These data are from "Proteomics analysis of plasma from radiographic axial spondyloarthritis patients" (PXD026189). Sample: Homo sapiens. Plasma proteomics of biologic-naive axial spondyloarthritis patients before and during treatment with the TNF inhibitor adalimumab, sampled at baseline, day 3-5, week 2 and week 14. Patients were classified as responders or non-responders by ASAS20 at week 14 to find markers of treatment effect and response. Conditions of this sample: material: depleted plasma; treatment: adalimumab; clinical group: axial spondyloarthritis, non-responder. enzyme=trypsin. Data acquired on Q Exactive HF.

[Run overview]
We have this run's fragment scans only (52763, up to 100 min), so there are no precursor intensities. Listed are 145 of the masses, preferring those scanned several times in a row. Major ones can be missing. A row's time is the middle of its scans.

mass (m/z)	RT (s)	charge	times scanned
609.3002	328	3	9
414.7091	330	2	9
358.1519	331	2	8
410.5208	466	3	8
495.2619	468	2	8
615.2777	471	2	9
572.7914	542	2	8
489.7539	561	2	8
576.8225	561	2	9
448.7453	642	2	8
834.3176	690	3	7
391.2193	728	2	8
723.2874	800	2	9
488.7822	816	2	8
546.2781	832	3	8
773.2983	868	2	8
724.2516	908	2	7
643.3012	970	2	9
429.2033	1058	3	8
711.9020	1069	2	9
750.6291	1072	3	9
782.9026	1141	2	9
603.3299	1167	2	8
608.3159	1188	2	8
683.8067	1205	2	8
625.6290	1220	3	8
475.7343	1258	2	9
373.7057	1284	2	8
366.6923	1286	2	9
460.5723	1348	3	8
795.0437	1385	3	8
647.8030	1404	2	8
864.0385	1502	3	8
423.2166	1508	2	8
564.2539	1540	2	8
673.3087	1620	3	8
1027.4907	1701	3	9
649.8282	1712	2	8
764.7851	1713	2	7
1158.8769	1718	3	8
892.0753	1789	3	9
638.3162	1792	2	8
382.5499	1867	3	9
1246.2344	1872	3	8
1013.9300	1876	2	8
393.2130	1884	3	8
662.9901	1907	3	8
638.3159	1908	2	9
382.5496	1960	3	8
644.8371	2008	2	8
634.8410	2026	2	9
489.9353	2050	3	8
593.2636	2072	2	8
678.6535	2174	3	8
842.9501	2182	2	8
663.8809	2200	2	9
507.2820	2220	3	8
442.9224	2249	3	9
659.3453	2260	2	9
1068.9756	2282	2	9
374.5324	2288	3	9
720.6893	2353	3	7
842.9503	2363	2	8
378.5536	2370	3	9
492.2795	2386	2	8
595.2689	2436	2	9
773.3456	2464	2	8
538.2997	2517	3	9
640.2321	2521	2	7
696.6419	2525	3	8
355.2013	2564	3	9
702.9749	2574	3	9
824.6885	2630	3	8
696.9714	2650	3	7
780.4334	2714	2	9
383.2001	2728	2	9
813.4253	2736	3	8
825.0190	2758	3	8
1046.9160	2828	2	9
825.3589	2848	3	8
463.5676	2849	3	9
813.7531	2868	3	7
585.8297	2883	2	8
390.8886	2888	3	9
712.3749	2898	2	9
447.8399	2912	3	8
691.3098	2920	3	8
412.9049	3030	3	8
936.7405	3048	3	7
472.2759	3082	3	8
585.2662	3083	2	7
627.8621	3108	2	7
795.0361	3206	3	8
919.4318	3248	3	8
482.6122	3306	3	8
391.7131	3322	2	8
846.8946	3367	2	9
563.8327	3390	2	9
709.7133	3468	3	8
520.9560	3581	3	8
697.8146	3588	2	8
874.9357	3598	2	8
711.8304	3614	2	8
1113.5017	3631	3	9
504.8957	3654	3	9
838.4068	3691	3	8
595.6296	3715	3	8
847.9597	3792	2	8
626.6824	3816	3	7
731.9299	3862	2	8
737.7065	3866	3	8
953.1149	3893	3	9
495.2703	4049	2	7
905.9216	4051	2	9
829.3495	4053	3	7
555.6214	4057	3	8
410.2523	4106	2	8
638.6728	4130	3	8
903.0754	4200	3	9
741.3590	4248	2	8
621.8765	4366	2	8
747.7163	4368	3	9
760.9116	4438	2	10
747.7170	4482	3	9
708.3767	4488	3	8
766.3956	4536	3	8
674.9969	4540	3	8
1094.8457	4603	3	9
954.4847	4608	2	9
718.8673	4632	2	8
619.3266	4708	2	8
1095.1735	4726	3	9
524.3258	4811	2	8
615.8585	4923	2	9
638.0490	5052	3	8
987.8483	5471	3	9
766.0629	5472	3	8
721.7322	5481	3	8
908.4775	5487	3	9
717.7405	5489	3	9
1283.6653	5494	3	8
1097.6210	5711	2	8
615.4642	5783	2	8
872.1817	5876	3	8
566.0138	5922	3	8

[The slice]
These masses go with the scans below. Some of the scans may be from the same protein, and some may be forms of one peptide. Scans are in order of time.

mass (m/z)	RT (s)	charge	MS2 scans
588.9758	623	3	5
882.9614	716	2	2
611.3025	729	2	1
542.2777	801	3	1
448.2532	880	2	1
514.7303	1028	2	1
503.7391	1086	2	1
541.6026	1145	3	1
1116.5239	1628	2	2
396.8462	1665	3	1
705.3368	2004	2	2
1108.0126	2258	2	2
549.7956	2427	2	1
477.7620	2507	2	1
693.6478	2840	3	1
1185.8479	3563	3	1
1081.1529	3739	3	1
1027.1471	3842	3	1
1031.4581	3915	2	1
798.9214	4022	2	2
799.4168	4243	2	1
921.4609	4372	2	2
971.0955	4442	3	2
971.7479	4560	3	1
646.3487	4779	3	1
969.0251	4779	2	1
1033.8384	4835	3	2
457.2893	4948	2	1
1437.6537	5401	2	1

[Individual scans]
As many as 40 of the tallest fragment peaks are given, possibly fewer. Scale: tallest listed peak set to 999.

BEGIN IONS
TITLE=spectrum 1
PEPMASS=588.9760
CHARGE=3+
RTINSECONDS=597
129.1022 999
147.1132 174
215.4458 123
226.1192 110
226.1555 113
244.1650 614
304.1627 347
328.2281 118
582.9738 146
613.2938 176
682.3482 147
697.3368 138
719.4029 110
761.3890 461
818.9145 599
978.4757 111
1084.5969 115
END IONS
Peptide call: KDNSVHW[+15.9949]ERPQKPK
How sure: very weak
Other contenders: none found
Protein: Alpha-2-macroglobulin (A2M, P01023), if the peptide is right
Explained peaks: 129.1022 -> y1-18, 244.1650 -> y2, 818.9145 -> y13^2, 761.3890 -> b12^2, 147.1132 -> y1, 582.9738 -> precursor-18^3, 697.3368 -> b11^2, 1084.5969 -> y8, 226.1555 -> y2-18, 226.1192 -> b2-18

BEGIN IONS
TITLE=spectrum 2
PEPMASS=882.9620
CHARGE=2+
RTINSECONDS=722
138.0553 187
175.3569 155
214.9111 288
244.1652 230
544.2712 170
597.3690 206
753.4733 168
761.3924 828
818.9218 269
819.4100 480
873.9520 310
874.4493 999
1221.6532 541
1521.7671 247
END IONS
Peptide call: KDNSVHW[+15.9949]ERPQKPK
How sure: very weak
Other contenders: none found
Protein: Alpha-2-macroglobulin (A2M, P01023), if the peptide is right
Explained peaks: 874.4493 -> precursor-17^2, 761.3924 -> b12^2, 1221.6532 -> y9, 873.9520 -> precursor-18^2, 818.9218 -> y13^2, 1521.7671 -> b12, 244.1652 -> y2, 597.3690 -> y5, 544.2712 -> b5, 753.4733 -> y6

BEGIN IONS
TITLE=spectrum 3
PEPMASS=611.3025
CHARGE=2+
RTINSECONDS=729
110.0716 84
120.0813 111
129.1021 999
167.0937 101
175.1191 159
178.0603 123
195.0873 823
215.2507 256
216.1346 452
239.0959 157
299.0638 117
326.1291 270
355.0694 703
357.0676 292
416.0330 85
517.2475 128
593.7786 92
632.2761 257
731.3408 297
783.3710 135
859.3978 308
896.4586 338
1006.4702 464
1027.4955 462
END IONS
Peptide call: SKFQVDNNNR
How sure: very strong
Other contenders: none found
Protein: Alpha-2-macroglobulin (A2M, P01023)
Explained peaks: 1006.4702 -> y8, 216.1346 -> b2, 859.3978 -> y7, 731.3408 -> y6, 632.2761 -> y5, 175.1191 -> y1, 517.2475 -> y4, 120.0813 -> immonium F

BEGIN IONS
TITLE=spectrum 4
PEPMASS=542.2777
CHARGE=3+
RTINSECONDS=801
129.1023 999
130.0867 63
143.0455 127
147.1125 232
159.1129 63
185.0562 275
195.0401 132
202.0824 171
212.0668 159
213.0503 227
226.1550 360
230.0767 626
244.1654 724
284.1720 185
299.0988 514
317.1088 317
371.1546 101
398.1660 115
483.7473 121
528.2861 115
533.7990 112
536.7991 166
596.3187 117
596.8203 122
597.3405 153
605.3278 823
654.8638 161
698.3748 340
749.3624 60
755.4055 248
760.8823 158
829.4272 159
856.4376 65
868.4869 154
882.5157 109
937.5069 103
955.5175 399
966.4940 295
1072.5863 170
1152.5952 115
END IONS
Peptide call: DNSVHW[+3.9949]ERPQKPK
How sure: strong
Other contenders: none found
Protein: Alpha-2-macroglobulin (A2M, P01023)
Explained peaks: 129.1023 -> y1-18, 605.3278 -> y9^2, 244.1654 -> y2, 230.0767 -> b2, 299.0988 -> b3-18, 226.1550 -> y2-18, 698.3748 -> y11^2, 317.1088 -> b3, 755.4055 -> y12^2, 147.1125 -> y1, 213.0503 -> b2-17, 202.0824 -> a2, 1072.5863 -> y8, 536.7991 -> y8^2, 654.8638 -> y10^2, 212.0668 -> b2-18, 596.8203 -> y9-17^2, 596.3187 -> y9-18^2, 398.1660 -> b4-18, 528.2861 -> y8-17^2, 882.5157 -> y7, 130.0867 -> y1-17

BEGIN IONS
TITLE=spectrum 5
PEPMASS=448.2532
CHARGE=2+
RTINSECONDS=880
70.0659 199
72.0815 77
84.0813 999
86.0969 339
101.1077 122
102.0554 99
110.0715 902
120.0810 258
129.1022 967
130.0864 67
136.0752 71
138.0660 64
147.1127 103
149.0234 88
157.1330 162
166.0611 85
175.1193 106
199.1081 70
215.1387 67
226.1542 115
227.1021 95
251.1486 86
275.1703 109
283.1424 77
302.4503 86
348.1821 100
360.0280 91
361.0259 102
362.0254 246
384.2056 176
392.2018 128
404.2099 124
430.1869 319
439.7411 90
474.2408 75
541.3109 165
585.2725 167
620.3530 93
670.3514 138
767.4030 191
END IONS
Peptide call: KPELVN[-17.0265]GR
How sure: moderate
Other contenders: none found
Protein: C4b-binding protein alpha chain (C4BPA, P04003), if the peptide is right
Explained peaks: 84.0813 -> immonium K-17, 86.0969 -> immonium L/I, 70.0659 -> immonium P, 767.4030 -> y7, 384.2056 -> y7^2, 541.3109 -> y5, 670.3514 -> y6, 101.1077 -> a1, 226.1542 -> b2, 275.1703 -> b5-18^2, 175.1193 -> y1, 102.0554 -> immonium E, 439.7411 -> precursor-17^2, 72.0815 -> immonium V

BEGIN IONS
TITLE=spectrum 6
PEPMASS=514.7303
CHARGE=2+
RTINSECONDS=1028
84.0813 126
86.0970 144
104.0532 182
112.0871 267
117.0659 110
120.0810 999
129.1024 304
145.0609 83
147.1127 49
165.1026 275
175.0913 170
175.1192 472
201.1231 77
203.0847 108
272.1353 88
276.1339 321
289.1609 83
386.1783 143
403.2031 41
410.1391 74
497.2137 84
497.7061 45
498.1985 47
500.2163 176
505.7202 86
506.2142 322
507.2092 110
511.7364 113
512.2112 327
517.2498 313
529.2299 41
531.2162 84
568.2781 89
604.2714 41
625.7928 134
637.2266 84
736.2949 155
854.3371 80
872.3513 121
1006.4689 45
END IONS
Peptide call: FQVDNNNR + a sodium ion in place of a proton (+21.982 Da) (site open)
How sure: strong
Other contenders: none found
Protein: Alpha-2-macroglobulin (A2M, P01023)
Explained peaks: 120.0810 -> immonium F, 175.1192 -> y1, 512.2112 -> b4, 506.2142 -> precursor-17^2, 276.1339 -> b2, 517.2498 -> y4, 112.0871 -> immonium R-17, 500.2163 -> y4-17, 736.2949 -> y6-17, 386.1783 -> y3-17, 272.1353 -> y2-17, 505.7202 -> precursor-18^2, 637.2266 -> y5-17, 289.1609 -> y2, 854.3371 -> b7, 403.2031 -> y3

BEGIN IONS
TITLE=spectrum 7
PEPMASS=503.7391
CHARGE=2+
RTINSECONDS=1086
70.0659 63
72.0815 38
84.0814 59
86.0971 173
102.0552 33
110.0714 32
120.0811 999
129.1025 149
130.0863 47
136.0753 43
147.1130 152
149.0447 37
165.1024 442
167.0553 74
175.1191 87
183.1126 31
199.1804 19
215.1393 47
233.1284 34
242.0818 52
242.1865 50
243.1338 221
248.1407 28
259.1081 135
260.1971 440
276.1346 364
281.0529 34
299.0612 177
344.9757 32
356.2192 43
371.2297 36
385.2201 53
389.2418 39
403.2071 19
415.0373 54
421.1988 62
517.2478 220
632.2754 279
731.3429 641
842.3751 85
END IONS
Against scan 6, the neutral mass is about 21.98 Da lighter. Shared peaks include that scan's b2, y1, y3 and y4.
Peptide call: FQVDNNNR
How sure: very strong
Other contenders: none found
Protein: Alpha-2-macroglobulin (A2M, P01023)
Explained peaks: 120.0811 -> immonium F, 731.3429 -> y6, 276.1346 -> b2, 632.2754 -> y5, 517.2478 -> y4, 259.1081 -> b2-17, 175.1191 -> y1, 842.3751 -> y7-17, 421.1988 -> y7-18^2, 72.0815 -> immonium V, 248.1407 -> a2, 403.2071 -> y3

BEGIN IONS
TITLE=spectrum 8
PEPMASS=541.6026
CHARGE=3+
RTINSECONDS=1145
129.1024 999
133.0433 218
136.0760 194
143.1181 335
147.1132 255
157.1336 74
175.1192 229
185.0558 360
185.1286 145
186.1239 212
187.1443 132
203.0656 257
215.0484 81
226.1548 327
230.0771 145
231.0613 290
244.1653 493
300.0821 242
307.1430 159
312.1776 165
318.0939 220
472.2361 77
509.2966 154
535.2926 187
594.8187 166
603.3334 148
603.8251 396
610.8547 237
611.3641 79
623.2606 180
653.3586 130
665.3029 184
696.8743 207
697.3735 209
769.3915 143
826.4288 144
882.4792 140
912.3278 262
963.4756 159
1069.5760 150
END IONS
Peptide call: DN[+0.9840]SVHWERPQ[+0.9840]KPK
How sure: strong
Other contenders: none found
Protein: Alpha-2-macroglobulin (A2M, P01023)
Explained peaks: 129.1024 -> y1-18, 244.1653 -> y2, 603.8251 -> y9^2, 226.1548 -> y2-18, 231.0613 -> b2, 203.0656 -> a2, 147.1132 -> y1, 300.0821 -> b3-18, 318.0939 -> b3, 697.3735 -> y11^2 M+1, 696.8743 -> y11^2, 535.2926 -> y8^2, 594.8187 -> y9-18^2, 1069.5760 -> y8, 653.3586 -> y10^2

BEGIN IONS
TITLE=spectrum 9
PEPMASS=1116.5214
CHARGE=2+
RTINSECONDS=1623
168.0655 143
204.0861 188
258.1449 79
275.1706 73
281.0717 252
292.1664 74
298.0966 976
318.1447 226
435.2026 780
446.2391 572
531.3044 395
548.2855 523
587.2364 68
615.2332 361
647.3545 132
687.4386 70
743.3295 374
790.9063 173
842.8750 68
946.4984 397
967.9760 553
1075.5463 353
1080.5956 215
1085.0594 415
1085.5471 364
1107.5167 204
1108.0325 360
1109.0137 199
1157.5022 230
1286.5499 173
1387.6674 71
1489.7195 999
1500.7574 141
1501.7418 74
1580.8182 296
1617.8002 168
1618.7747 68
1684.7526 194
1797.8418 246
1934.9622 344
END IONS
Peptide call: C[+57.0215]HPGYKPTTDEPTTVIC[+57.0215]QK
How sure: very strong
Other contenders: none found
Protein: C4b-binding protein alpha chain (C4BPA, P04003)
Explained peaks: 1489.7195 -> y13, 298.0966 -> b2, 435.2026 -> y3, 446.2391 -> internal PGYK, 967.9760 -> y17^2, 548.2855 -> y4, 946.4984 -> y8, 743.3295 -> b6, 615.2332 -> b5, 1075.5463 -> y9, 1934.9622 -> y17, 1797.8418 -> b16, 1157.5022 -> b10, 318.1447 -> internal PGY, 1107.5167 -> precursor-18^2, 1684.7526 -> b15, 1286.5499 -> b11, 1617.8002 -> y14, 647.3545 -> y5, 258.1449 -> y2-17, 292.1664 -> internal YK, 275.1706 -> y2, 842.8750 -> b15^2, 587.2364 -> a5

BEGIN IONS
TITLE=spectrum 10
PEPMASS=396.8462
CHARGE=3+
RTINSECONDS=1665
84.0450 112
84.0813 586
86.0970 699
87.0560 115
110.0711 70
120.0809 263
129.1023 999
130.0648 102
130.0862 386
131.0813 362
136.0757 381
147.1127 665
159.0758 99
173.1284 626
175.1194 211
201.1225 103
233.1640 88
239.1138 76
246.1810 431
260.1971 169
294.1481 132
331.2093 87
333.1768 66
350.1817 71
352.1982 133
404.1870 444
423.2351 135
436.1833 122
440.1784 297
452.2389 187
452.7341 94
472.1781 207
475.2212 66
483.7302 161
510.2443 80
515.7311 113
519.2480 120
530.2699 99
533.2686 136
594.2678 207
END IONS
Peptide call: SASNM[+15.9949]AIVDVK with a calcium ion in place of two protons (+37.947 Da) (unlocalised)
How sure: very weak
Other contenders: none found
Protein: Alpha-2-macroglobulin (A2M, P01023), if the peptide is right
Explained peaks: 129.1023 -> y1-18, 86.0970 -> immonium L/I, 147.1127 -> y1, 84.0813 -> immonium K-17, 246.1810 -> y2, 130.0862 -> y1-17, 131.0813 -> a2, 483.7302 -> y9-64^2, 87.0560 -> immonium N, 515.7311 -> y9^2, 159.0758 -> b2

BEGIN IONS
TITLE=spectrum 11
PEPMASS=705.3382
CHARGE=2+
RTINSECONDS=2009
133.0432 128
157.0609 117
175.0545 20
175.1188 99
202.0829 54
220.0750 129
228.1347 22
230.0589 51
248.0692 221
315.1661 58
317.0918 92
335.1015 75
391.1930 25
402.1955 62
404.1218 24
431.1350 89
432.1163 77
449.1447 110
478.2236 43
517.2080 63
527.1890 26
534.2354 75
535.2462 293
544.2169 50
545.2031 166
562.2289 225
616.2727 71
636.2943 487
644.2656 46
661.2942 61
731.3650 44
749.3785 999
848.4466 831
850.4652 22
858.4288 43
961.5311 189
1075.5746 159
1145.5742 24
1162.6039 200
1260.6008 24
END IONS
Peptide call: C[+57.0215]SSNLVLTGSSER
How sure: very strong
Other contenders: none found
Protein: Complement C2 (C2, P06681)
Explained peaks: 749.3785 -> y7, 848.4466 -> y8, 636.2943 -> y6, 535.2462 -> y5, 562.2289 -> b5, 248.0692 -> b2, 1162.6039 -> y11, 961.5311 -> y9, 545.2031 -> b5-17, 1075.5746 -> y10, 220.0750 -> a2, 133.0432 -> a1, 449.1447 -> b4, 175.1188 -> y1, 317.0918 -> b3-18, 431.1350 -> b4-18, 432.1163 -> b4-17, 534.2354 -> a5, 335.1015 -> b3, 402.1955 -> internal SSNL, 661.2942 -> b6, 315.1661 -> internal SNL, 202.0829 -> internal SN, 230.0589 -> b2-18, 544.2169 -> b5-18, 644.2656 -> b6-17, 731.3650 -> y7-18, 478.2236 -> y4, 391.1930 -> y3, 1145.5742 -> y11-17, 228.1347 -> internal NL

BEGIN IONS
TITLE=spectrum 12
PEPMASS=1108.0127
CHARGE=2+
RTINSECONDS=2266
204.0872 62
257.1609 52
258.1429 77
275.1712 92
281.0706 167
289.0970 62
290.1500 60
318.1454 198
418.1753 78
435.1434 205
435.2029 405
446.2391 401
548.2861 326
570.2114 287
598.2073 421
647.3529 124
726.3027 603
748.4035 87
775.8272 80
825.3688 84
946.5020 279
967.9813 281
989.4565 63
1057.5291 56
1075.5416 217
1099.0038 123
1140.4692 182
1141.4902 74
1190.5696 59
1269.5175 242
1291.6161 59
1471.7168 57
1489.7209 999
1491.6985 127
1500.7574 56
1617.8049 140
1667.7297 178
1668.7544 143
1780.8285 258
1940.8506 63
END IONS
Against scan 9, this peptide measures about 17.02 Da lighter. Shared peaks include scan 9's y3, y4, y5, y8, y9, y13, y14 and y17^2. Shifted by that mass: scan 9's b2 to 281.0706, b5 to 598.2073, b6 to 726.3027, b10 to 1140.4692, b11 to 1269.5175.
Peptide call: C[+39.9949]HPGYKPTTDEPTTVIC[+57.0215]QK
How sure: moderate
Other contenders: none found
Protein: C4b-binding protein alpha chain (C4BPA, P04003), if the peptide is right
Explained peaks: 1489.7209 -> y13, 726.3027 -> b6, 598.2073 -> b5, 435.2029 -> y3, 446.2391 -> internal PGYK, 548.2861 -> y4, 570.2114 -> a5, 967.9813 -> y17^2, 946.5020 -> y8, 1780.8285 -> b16, 1269.5175 -> b11, 1075.5416 -> y9, 435.1434 -> b4, 318.1454 -> internal PGY, 1140.4692 -> b10, 1667.7297 -> b15, 281.0706 -> b2, 1617.8049 -> y14, 647.3529 -> y5, 1099.0038 -> precursor-18^2, 275.1712 -> y2, 748.4035 -> y6, 825.3688 -> b15-18^2, 775.8272 -> b14-18^2, 418.1753 -> y3-17, 258.1429 -> y2-17, 1940.8506 -> b17, 289.0970 -> internal C[+57.0215]Q, 1291.6161 -> y11, 1190.5696 -> y10, 1471.7168 -> y13-18, 1057.5291 -> y9-18, 257.1609 -> y2-18

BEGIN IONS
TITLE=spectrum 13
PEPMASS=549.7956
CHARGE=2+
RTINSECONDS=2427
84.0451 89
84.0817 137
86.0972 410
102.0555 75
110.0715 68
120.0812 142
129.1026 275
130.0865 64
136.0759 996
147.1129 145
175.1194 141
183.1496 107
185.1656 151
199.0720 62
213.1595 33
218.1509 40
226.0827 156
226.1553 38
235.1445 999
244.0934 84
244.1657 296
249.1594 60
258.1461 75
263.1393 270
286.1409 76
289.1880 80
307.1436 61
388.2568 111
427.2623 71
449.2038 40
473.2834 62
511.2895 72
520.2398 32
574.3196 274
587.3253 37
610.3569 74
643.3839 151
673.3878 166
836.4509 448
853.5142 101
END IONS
Peptide call: YVYVADVAAK
How sure: very strong
Other contenders: none found
Protein: Serum paraoxonase/lactonase 3 (PON3, Q15166)
Explained peaks: 235.1445 -> a2, 136.0759 -> immonium Y, 836.4509 -> y8, 129.1026 -> y1-18, 574.3196 -> y6, 263.1393 -> b2, 673.3878 -> y7, 147.1129 -> y1, 84.0817 -> immonium K-17, 388.2568 -> y4, 289.1880 -> y3, 286.1409 -> internal VAD, 130.0865 -> y1-17, 218.1509 -> y2, 449.2038 -> internal YVAD

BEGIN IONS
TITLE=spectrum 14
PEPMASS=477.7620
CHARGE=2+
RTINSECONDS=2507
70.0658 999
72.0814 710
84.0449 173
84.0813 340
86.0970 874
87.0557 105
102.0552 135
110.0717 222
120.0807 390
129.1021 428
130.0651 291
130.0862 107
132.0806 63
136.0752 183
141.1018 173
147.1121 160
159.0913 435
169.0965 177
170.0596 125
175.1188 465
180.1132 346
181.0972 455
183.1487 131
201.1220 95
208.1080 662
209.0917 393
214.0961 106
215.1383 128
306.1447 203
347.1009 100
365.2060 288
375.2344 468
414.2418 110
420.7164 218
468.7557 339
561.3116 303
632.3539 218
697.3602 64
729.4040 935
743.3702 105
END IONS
Peptide call: QPPAWSIR
How sure: very strong
Other contenders: none found
Protein: Selenoprotein P (SELENOP, P49908)
Explained peaks: 70.0658 -> immonium P, 729.4040 -> y6, 86.0970 -> immonium L/I, 208.1080 -> b2-18, 375.2344 -> y3, 175.1188 -> y1, 159.0913 -> immonium W, 209.0917 -> b2-17, 468.7557 -> precursor-18^2, 561.3116 -> y4, 365.2060 -> y6^2, 632.3539 -> y5, 306.1447 -> b3-17, 169.0965 -> internal PA, 84.0449 -> immonium Q-17, 141.1018 -> internal PA-28, 201.1220 -> internal SI

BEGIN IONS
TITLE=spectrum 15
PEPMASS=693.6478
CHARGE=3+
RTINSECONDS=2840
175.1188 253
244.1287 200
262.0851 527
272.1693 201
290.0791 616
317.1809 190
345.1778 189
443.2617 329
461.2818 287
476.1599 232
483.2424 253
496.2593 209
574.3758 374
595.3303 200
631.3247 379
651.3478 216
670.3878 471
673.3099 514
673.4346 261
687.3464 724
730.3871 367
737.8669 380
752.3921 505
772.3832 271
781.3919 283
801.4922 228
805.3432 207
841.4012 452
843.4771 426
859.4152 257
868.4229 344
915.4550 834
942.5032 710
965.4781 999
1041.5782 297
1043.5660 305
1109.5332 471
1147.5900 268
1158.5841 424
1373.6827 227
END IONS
Peptide call: C[+57.0215]EWETPEGC[+57.0215]EQVLTGKR
How sure: very strong
Other contenders: none found
Protein: C4b-binding protein alpha chain (C4BPA, P04003)
Explained peaks: 687.3464 -> y12^2, 290.0791 -> b2, 262.0851 -> a2, 737.8669 -> y13^2, 461.2818 -> y4, 1147.5900 -> y10, 673.4346 -> y6, 175.1188 -> y1, 476.1599 -> b3, 801.4922 -> y7, 1373.6827 -> y12

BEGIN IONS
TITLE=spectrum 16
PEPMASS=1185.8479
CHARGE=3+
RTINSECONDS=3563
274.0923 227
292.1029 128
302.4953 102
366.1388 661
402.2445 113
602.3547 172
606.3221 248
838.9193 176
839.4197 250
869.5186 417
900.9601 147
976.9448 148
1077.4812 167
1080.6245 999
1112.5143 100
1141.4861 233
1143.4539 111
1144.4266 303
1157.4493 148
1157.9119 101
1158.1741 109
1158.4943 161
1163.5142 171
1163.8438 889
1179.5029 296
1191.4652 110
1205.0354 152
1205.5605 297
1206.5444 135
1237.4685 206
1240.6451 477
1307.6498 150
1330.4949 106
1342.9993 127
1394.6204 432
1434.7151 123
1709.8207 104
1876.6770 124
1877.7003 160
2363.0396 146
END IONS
Peptide call: QC[+57.0215]RPN[+0.9840]GMWDGETAVC[+57.0215]DN[+0.9840]GAGHC[+57.0215]PNPGISLGAVR
How sure: weak
Other contenders: QC[+57.0215]RPNGMWDGETAVC[+57.0215]DN[+0.9840]GAGHC[+57.0215]PNPGISLGAVR picked at isotope +1, very weak; Q[+0.9840]C[+57.0215]RPNGMWDGETAVC[+57.0215]DN[+0.9840]GAGHC[+57.0215]PNPGISLGAVR, very weak
Protein: Complement C2 (C2, P06681)
Explained peaks under the best match: 1080.6245 -> y11, 1240.6451 -> y12, 869.5186 -> y9, 1205.5605 -> y24^2, 839.4197 -> y17^2, 602.3547 -> y6, 976.9448 -> y19^2, 1434.7151 -> y14, 402.2445 -> y4, 1112.5143 -> y22^2

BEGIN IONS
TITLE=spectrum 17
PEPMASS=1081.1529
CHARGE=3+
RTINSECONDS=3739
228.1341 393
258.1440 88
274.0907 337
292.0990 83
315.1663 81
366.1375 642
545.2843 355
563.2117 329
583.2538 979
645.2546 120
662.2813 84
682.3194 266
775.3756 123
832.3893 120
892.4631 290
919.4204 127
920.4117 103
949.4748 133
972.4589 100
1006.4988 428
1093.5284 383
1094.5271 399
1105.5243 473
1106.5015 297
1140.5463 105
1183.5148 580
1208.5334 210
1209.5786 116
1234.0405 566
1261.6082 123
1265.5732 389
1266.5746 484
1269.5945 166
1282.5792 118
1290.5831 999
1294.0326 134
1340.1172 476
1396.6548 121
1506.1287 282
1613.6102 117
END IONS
Peptide call: C[+57.0215]SSN[+0.9840]LVLTGSSEREC[+57.0215]QGNGVWSGTEPIC[+57.0215]R
How sure: moderate
Other contenders: none found
Protein: Complement C2 (C2, P06681), if the peptide is right
Explained peaks: 1290.5831 -> y23^2, 1183.5148 -> y21^2, 1234.0405 -> b23^2, 1340.1172 -> y24^2, 1105.5243 -> y9, 545.2843 -> y4, 563.2117 -> b5, 919.4204 -> y8, 775.3756 -> b7, 1261.6082 -> y11, 1396.6548 -> y25^2, 645.2546 -> b6-17, 832.3893 -> y7, 662.2813 -> b6

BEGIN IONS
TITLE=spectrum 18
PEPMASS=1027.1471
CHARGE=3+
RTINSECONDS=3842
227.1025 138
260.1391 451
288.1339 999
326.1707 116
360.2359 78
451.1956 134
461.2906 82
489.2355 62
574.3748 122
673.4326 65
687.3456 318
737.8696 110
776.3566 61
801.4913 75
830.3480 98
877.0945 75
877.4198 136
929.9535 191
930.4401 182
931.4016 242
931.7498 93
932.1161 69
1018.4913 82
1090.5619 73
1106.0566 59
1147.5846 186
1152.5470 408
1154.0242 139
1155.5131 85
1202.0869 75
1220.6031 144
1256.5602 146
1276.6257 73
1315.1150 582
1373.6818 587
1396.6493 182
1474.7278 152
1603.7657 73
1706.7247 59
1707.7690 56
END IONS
Compared with scan 15, this peptide measures about 1000.50 Da heavier. Shared peaks include that scan's y6, y7, y10, y12, y12^2 and y13^2.
Peptide call: TWYPEVPKC[+57.0215]EWETPEGC[+57.0215]EQVLTGKR
How sure: very strong
Other contenders: none found
Protein: C4b-binding protein alpha chain (C4BPA, P04003)
Explained peaks: 288.1339 -> b2, 1373.6818 -> y12, 1315.1150 -> y22^2, 260.1391 -> a2, 1152.5470 -> y19^2, 687.3456 -> y12^2, 1147.5846 -> y10, 1396.6493 -> y23^2, 1474.7278 -> y13, 227.1025 -> internal PE, 451.1956 -> b3, 326.1707 -> internal PEV, 737.8696 -> y13^2, 830.3480 -> internal PKC[+57.0215]EWE, 360.2359 -> y3, 801.4913 -> y7, 1202.0869 -> y20^2, 1276.6257 -> y11, 1603.7657 -> y14, 1090.5619 -> y9, 673.4326 -> y6, 489.2355 -> internal YPEV, 776.3566 -> b6, 1706.7247 -> b13

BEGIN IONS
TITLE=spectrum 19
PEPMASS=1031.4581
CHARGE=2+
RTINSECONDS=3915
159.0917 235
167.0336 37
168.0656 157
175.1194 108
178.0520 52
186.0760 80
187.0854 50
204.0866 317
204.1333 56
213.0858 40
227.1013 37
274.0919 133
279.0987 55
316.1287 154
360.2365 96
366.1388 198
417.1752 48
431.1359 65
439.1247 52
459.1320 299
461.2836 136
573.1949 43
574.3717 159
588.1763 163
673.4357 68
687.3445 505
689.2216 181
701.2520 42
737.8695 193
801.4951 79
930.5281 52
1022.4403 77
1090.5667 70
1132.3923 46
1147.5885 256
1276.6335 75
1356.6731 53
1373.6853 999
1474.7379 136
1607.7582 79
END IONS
Relative to scan 15, the neutral mass is about 17.02 Da lighter. The peaks in common include that scan's y1, y4, y6, y7, y10, y12, y12^2 and y13^2. Shifted by that mass: that scan's b3 to 459.1320.
Peptide call: C[+39.9949]EWETPEGC[+57.0215]EQVLTGKR
How sure: moderate
Other contenders: none found
Protein: C4b-binding protein alpha chain (C4BPA, P04003), if the peptide is right
Explained peaks: 1373.6853 -> y12, 687.3445 -> y12^2, 459.1320 -> b3, 1147.5885 -> y10, 159.0917 -> immonium W, 737.8695 -> y13^2, 689.2216 -> b5, 588.1763 -> b4, 574.3717 -> y5, 316.1287 -> internal EW, 1474.7379 -> y13, 461.2836 -> y4, 175.1194 -> y1, 360.2365 -> y3, 801.4951 -> y7, 1022.4403 -> precursor-18^2, 1276.6335 -> y11, 1090.5667 -> y9, 673.4357 -> y6, 431.1359 -> a3, 930.5281 -> y8, 417.1752 -> internal WET, 573.1949 -> internal PEGC[+57.0215]E, 701.2520 -> internal PEGC[+57.0215]EQ, 227.1013 -> internal PE

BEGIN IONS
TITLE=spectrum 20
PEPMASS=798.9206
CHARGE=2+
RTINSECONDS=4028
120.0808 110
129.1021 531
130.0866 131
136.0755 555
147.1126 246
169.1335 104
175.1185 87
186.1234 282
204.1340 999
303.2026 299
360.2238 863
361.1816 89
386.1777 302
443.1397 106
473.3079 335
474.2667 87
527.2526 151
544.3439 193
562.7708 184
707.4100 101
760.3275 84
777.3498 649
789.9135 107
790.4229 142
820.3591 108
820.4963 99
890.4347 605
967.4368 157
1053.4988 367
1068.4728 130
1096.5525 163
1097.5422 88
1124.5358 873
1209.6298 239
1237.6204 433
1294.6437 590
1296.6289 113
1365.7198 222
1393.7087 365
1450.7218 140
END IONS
Peptide call: RNDYLDIYAIGVGK
How sure: very strong
Other contenders: none found
Protein: Complement C2 (C2, P06681)
Explained peaks: 204.1340 -> y2, 1124.5358 -> b9, 360.2238 -> y4, 777.3498 -> b6, 890.4347 -> b7, 1294.6437 -> b11, 136.0755 -> immonium Y, 129.1021 -> y1-18, 1237.6204 -> b10, 1053.4988 -> b8, 1393.7087 -> b12, 473.3079 -> y5, 386.1777 -> b3, 303.2026 -> y3, 186.1234 -> y2-18, 147.1126 -> y1, 1209.6298 -> a10, 1365.7198 -> a12, 544.3439 -> y6, 562.7708 -> b9^2, 527.2526 -> b8^2, 1450.7218 -> b13, 130.0866 -> y1-17, 789.9135 -> precursor-18^2, 707.4100 -> y7, 820.4963 -> y8, 760.3275 -> b6-17

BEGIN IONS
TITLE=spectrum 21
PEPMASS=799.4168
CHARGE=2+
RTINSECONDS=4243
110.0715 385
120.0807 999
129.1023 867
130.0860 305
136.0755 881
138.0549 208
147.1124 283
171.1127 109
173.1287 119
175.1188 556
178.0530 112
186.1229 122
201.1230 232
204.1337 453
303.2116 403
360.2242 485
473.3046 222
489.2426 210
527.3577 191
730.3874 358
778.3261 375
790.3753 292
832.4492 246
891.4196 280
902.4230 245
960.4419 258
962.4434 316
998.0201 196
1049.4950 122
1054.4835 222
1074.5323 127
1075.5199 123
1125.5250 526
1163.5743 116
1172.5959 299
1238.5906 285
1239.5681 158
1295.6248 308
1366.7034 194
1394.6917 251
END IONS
Relative to scan 20, the neutral mass is about 0.99 Da heavier. The peaks in common include that scan's y1, y2, y4 and y5. Moved by the same mass: that scan's b6 to 778.3261, b7 to 891.4196, b8 to 1054.4835, b9 to 1125.5250, b10 to 1238.5906.
Peptide call: RN[+0.9840]DYLDIYAIGVGK
How sure: strong
Other contenders: none found
Protein: Complement C2 (C2, P06681)
Explained peaks: 136.0755 -> immonium Y, 129.1023 -> y1-18, 1125.5250 -> b9, 360.2242 -> y4, 204.1337 -> y2, 778.3261 -> b6, 1295.6248 -> b11, 130.0860 -> y1-17, 1238.5906 -> b10, 147.1124 -> y1, 891.4196 -> b7, 1394.6917 -> b12, 473.3046 -> y5, 1054.4835 -> b8, 1366.7034 -> a12, 186.1229 -> y2-18

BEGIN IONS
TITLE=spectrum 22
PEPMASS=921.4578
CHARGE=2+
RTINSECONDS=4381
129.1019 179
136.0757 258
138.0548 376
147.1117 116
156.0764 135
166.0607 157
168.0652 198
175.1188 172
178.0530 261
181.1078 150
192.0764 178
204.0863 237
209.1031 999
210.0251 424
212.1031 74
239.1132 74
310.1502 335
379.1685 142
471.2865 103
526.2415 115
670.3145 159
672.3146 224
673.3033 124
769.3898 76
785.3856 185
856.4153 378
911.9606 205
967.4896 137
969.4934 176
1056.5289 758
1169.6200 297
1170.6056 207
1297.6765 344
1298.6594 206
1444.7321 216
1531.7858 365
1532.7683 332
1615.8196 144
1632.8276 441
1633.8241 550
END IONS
Peptide call: AHTSFQISLSVSYTGSR picked at isotope +1
How sure: strong
Other contenders: none found
Protein: Alpha-2-macroglobulin (A2M, P01023)
Explained peaks: 209.1031 -> b2, 1056.5289 -> y10, 1633.8241 -> y15 M+1, 1632.8276 -> y15, 856.4153 -> y8, 1531.7858 -> y14, 1297.6765 -> y12, 310.1502 -> b3, 1169.6200 -> y11, 136.0757 -> immonium Y, 672.3146 -> b6, 1444.7321 -> y13, 911.9606 -> precursor-18^2, 785.3856 -> b7, 969.4934 -> y9, 175.1188 -> y1, 670.3145 -> y6, 181.1078 -> a2, 1615.8196 -> y15-17, 379.1685 -> b4-18, 967.4896 -> b9-18, 526.2415 -> b5-18, 769.3898 -> y7, 239.1132 -> internal HT

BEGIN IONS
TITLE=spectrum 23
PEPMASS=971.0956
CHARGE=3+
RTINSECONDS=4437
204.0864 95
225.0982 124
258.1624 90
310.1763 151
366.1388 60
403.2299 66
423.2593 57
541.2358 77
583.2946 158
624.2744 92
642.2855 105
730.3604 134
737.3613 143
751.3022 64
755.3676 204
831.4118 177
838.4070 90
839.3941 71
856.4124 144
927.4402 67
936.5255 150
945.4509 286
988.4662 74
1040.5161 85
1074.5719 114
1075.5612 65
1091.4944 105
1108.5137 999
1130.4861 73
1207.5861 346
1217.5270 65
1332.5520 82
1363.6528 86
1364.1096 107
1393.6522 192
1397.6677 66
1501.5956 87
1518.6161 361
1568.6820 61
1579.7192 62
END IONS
Peptide call: SHSTQTLTC[+57.0215]NSDGEWVYNTFC[+57.0215]IYK
How sure: very strong
Other contenders: none found
Protein: C4b-binding protein alpha chain (C4BPA, P04003)
Explained peaks: 1108.5137 -> y8, 1518.6161 -> b14, 1207.5861 -> y9, 945.4509 -> y7, 755.3676 -> b7, 1393.6522 -> y10, 831.4118 -> y6, 583.2946 -> y4, 310.1763 -> y2, 856.4124 -> b8, 737.3613 -> b7-18, 730.3604 -> y5, 225.0982 -> b2, 642.2855 -> b6, 1091.4944 -> y8-17, 624.2744 -> b6-18, 838.4070 -> b8-18, 1501.5956 -> b14-17, 1332.5520 -> b12, 541.2358 -> b5, 1130.4861 -> b10, 839.3941 -> b8-17, 927.4402 -> y7-18, 1217.5270 -> b11, 751.3022 -> b14-17^2, 1579.7192 -> y12, 423.2593 -> y3

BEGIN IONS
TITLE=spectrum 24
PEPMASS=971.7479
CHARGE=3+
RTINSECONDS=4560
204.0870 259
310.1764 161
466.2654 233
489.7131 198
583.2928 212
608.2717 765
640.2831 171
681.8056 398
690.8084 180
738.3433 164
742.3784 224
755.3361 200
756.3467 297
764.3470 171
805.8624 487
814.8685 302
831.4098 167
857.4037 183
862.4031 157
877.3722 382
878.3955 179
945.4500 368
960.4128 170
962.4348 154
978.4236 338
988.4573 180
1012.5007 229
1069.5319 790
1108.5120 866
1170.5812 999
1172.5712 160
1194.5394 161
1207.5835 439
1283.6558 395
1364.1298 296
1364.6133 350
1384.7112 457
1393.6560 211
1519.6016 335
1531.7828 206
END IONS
Peptide call: SHSTQ[+0.9840]TLTC[+57.0215]NSDGEWVYNTFC[+57.0215]IYK picked at isotope +1
How sure: weak
Other contenders: SHSTQ[+0.9840]TLTC[+57.0215]N[+0.9840]SDGEWVYNTFC[+57.0215]IYK, weak
The 1 Da shift has two readings: isotope or deamidation.
Protein: C4b-binding protein alpha chain (C4BPA, P04003)
Explained peaks under the best match: 1108.5120 -> y8, 1207.5835 -> y9, 945.4500 -> y7, 1519.6016 -> b14, 756.3467 -> b7, 583.2928 -> y4, 1393.6560 -> y10, 857.4037 -> b8, 831.4098 -> y6, 738.3433 -> b7-18, 310.1764 -> y2

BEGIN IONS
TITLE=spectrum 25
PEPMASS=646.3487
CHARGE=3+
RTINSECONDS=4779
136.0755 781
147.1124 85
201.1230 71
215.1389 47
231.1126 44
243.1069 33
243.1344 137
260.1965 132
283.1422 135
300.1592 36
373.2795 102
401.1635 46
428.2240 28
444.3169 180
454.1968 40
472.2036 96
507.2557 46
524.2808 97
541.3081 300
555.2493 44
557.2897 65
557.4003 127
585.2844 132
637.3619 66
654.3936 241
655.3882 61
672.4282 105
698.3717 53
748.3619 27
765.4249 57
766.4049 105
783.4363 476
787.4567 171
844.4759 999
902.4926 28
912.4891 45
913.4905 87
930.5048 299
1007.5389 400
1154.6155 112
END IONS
Peptide call: KNQGILEFYGDDIALLK
How sure: very strong
Other contenders: none found
Protein: Complement C2 (C2, P06681)
Explained peaks: 844.4759 -> y8, 136.0755 -> immonium Y, 783.4363 -> b7, 1007.5389 -> y9, 541.3081 -> b5, 930.5048 -> b8, 654.3936 -> b6, 444.3169 -> y4, 787.4567 -> y7, 243.1344 -> internal LE, 260.1965 -> y2, 557.4003 -> y5, 1154.6155 -> y10, 672.4282 -> y6, 766.4049 -> b7-17, 373.2795 -> y3, 524.2808 -> b5-17, 147.1124 -> y1, 637.3619 -> b6-17, 765.4249 -> b7-18, 215.1389 -> internal LE-28, 401.1635 -> internal GDDI, 912.4891 -> b8-18, 243.1069 -> internal NQ, 428.2240 -> b4

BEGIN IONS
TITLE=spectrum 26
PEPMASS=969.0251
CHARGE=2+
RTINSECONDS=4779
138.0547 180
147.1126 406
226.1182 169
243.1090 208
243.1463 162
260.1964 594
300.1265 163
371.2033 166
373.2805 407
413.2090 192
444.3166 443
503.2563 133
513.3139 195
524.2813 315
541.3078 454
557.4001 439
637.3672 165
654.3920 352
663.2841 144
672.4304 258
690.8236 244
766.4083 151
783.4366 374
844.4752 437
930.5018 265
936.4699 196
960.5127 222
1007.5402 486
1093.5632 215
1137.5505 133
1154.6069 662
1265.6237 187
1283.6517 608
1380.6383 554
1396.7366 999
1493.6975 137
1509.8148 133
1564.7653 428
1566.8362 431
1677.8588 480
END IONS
The same neutral mass as scan 25, in a different charge state and at about the same time. Shared peaks include scan 25's y2, y3, y4, y5, y6, y8, y9 and y10.
Peptide call: KNQGILEFYGDDIALLK
How sure: very strong
Other contenders: none found
Protein: Complement C2 (C2, P06681)
Explained peaks: 1396.7366 -> y12, 1154.6069 -> y10, 1283.6517 -> y11, 260.1964 -> y2, 1380.6383 -> b12, 1007.5402 -> y9, 1677.8588 -> b15, 541.3078 -> b5, 444.3166 -> y4, 557.4001 -> y5, 844.4752 -> y8, 1566.8362 -> y14, 1564.7653 -> b14, 373.2805 -> y3, 147.1126 -> y1, 783.4366 -> b7, 654.3920 -> b6, 524.2813 -> b5-17, 930.5018 -> b8, 672.4304 -> y6, 690.8236 -> b12^2, 960.5127 -> precursor-17^2, 1093.5632 -> b9, 243.1090 -> internal NQ, 513.3139 -> a5, 1265.6237 -> b11, 226.1182 -> b2-17, 371.2033 -> b3, 637.3672 -> b6-17, 243.1463 -> b2, 766.4083 -> b7-17, 1509.8148 -> y13

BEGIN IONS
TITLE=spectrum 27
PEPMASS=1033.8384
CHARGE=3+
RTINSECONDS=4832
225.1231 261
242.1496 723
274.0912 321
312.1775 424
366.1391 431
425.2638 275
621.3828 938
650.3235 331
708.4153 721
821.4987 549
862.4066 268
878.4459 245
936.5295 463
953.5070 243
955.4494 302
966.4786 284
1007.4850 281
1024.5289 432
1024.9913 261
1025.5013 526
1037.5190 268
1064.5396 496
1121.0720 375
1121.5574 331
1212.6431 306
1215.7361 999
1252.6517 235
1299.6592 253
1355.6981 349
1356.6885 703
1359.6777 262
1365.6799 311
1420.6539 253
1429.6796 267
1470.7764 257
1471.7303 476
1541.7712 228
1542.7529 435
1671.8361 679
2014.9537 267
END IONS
Peptide call: LQETSNWLLSQQQ[+0.9840]ADGSFQ[+0.9840]DLSPVIHR
How sure: very weak
Other contenders: LQETSNWLLSQ[+0.9840]QQADGSFQ[+0.9840]DLSPVIHR, very weak; LQETSN[+0.9840]WLLSQQQADGSFQ[+0.9840]DLSPVIHR, very weak; LQETSNWLLSQQ[+0.9840]QADGSFQ[+0.9840]DLSPVIHR, very weak
Too few site-determining ions to place the modification firmly.
Protein: Complement C4-B (C4B, P0C0L5), if the peptide is right
Explained peaks under the best match: 621.3828 -> y5, 242.1496 -> b2, 708.4153 -> y6, 1356.6885 -> y12, 821.4987 -> y7, 1064.5396 -> y19^2, 1471.7303 -> y13, 936.5295 -> y8, 1542.7529 -> y14, 312.1775 -> y2, 1121.0720 -> y20^2, 1212.6431 -> y10, 955.4494 -> b8-17, 425.2638 -> y3, 2014.9537 -> y18, 1429.6796 -> y25^2, 225.1231 -> b2-17, 1420.6539 -> y25-18^2, 1299.6592 -> y11

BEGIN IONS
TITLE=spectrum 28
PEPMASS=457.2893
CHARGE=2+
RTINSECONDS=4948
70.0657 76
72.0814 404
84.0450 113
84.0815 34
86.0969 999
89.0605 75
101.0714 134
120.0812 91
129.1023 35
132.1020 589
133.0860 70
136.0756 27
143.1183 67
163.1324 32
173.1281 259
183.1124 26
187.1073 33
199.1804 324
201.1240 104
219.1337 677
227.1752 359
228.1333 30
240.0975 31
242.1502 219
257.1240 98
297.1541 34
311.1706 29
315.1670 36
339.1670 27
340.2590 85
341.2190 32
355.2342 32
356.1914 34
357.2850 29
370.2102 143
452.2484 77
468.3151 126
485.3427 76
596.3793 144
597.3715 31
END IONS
Peptide call: LLLQQVSL
How sure: very strong
Other contenders: none found
Protein: Alpha-2-macroglobulin (A2M, P01023)
Explained peaks: 86.0969 -> immonium L/I, 219.1337 -> y2, 132.1020 -> y1, 72.0814 -> immonium V, 227.1752 -> b2, 199.1804 -> a2, 242.1502 -> internal LQ, 596.3793 -> b5, 370.2102 -> internal LQQ, 101.0714 -> immonium Q, 468.3151 -> b4, 84.0450 -> immonium Q-17, 201.1240 -> y2-18, 257.1240 -> internal QQ, 340.2590 -> b3, 315.1670 -> internal QVS, 297.1541 -> internal QVS-18, 356.1914 -> internal QQV, 187.1073 -> internal VS, 355.2342 -> internal LLQ, 228.1333 -> internal QV

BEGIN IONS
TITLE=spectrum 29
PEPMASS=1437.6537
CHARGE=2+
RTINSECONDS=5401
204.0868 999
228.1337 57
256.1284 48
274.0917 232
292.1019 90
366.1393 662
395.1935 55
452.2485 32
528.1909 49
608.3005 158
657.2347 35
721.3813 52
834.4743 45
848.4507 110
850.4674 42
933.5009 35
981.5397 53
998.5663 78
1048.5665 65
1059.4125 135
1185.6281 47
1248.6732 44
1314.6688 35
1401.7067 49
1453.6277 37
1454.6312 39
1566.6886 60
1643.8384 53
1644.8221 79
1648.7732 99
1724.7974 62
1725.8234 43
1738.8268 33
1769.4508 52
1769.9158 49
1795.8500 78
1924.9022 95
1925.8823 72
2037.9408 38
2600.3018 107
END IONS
Peptide call: TDLSFGSQIEFSC[+57.0215]SEGFFLIGSTTSR picked at isotope +1
How sure: moderate
Other contenders: TDLSFGSQ[+0.9840]IEFSC[+57.0215]SEGFFLIGSTTSR, very weak
The 1 Da shift has two readings: isotope or deamidation.
Protein: C4b-binding protein alpha chain (C4BPA, P04003)
Explained peaks under the best match: 608.3005 -> y6, 1648.7732 -> y15, 1924.9022 -> y17, 1795.8500 -> y16, 981.5397 -> y9, 721.3813 -> y7, 1401.7067 -> y13, 1185.6281 -> y11, 834.4743 -> y8, 1454.6312 -> b13-18, 2037.9408 -> y18, 1314.6688 -> y12

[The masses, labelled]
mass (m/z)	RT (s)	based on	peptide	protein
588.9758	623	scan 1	KDNSVHW[+15.9949]ERPQKPK (only a guess)	A2M, if the peptide is right
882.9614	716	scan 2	KDNSVHW[+15.9949]ERPQKPK (only a guess)	A2M, if the peptide is right
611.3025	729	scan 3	SKFQVDNNNR	A2M
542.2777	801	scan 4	DNSVHW[+3.9949]ERPQKPK	A2M
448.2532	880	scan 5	KPELVN[-17.0265]GR (uncertain)	C4BPA, if the peptide is right
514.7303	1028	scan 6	FQVDNNNR and a sodium ion in place of a proton (+21.982 Da), position not fixed by the fragments	A2M
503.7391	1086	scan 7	FQVDNNNR	A2M
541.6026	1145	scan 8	DN[+0.9840]SVHWERPQ[+0.9840]KPK	A2M
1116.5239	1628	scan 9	C[+57.0215]HPGYKPTTDEPTTVIC[+57.0215]QK	C4BPA
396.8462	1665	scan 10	SASNM[+15.9949]AIVDVK + a calcium ion in place of two protons (+37.947 Da) (site open) (only a guess)	A2M, if the peptide is right
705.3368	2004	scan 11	C[+57.0215]SSNLVLTGSSER	C2
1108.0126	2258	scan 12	C[+39.9949]HPGYKPTTDEPTTVIC[+57.0215]QK (uncertain)	C4BPA, if the peptide is right
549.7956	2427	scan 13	YVYVADVAAK	PON3
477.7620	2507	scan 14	QPPAWSIR	SELENOP
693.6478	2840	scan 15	C[+57.0215]EWETPEGC[+57.0215]EQVLTGKR	C4BPA
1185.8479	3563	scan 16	QC[+57.0215]RPN[+0.9840]GMWDGETAVC[+57.0215]DN[+0.9840]GAGHC[+57.0215]PNPGISLGAVR (modification uncertain)	C2
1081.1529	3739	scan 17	C[+57.0215]SSN[+0.9840]LVLTGSSEREC[+57.0215]QGNGVWSGTEPIC[+57.0215]R (uncertain)	C2, if the peptide is right
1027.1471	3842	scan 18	TWYPEVPKC[+57.0215]EWETPEGC[+57.0215]EQVLTGKR	C4BPA
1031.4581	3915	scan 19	C[+39.9949]EWETPEGC[+57.0215]EQVLTGKR (uncertain)	C4BPA, if the peptide is right
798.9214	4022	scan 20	RNDYLDIYAIGVGK	C2
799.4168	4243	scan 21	RN[+0.9840]DYLDIYAIGVGK	C2
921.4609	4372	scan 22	AHTSFQISLSVSYTGSR picked at isotope +1	A2M
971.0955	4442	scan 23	SHSTQTLTC[+57.0215]NSDGEWVYNTFC[+57.0215]IYK	C4BPA
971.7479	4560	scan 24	SHSTQ[+0.9840]TLTC[+57.0215]NSDGEWVYNTFC[+57.0215]IYK picked at isotope +1 (uncertain)	C4BPA
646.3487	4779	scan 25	KNQGILEFYGDDIALLK	C2
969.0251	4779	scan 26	KNQGILEFYGDDIALLK	C2
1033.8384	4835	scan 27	LQETSNWLLSQQQ[+0.9840]ADGSFQ[+0.9840]DLSPVIHR (only a guess)	C4B, if the peptide is right
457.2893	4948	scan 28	LLLQQVSL	A2M
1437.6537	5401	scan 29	TDLSFGSQIEFSC[+57.0215]SEGFFLIGSTTSR picked at isotope +1 (uncertain)	C4BPA

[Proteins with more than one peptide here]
- Scans 3, 4, 6, 7, 8, 22 and 28: 5 peptides of Alpha-2-macroglobulin (A2M, P01023). These scans cover residues 1178-1190, 1288-1305 and 1357-1373 of its 1474 residues. Scans 1, 2 and 10 may belong here too.
- Scans 9, 15, 18, 23, 24 and 29: 5 peptides of C4b-binding protein alpha chain (C4BPA, P04003). These scans cover residues 88-111, 128-153, 332-350 and 530-554 of its 597 residues. Scans 5, 12 and 19 may belong here too.
- Scans 11, 16, 20, 21, 25 and 26: 4 peptides of Complement C2 (C2, P06681). These scans cover residues 130-162, 177-189, 402-415 and 550-566 of its 752 residues. Scan 17 may belong here too.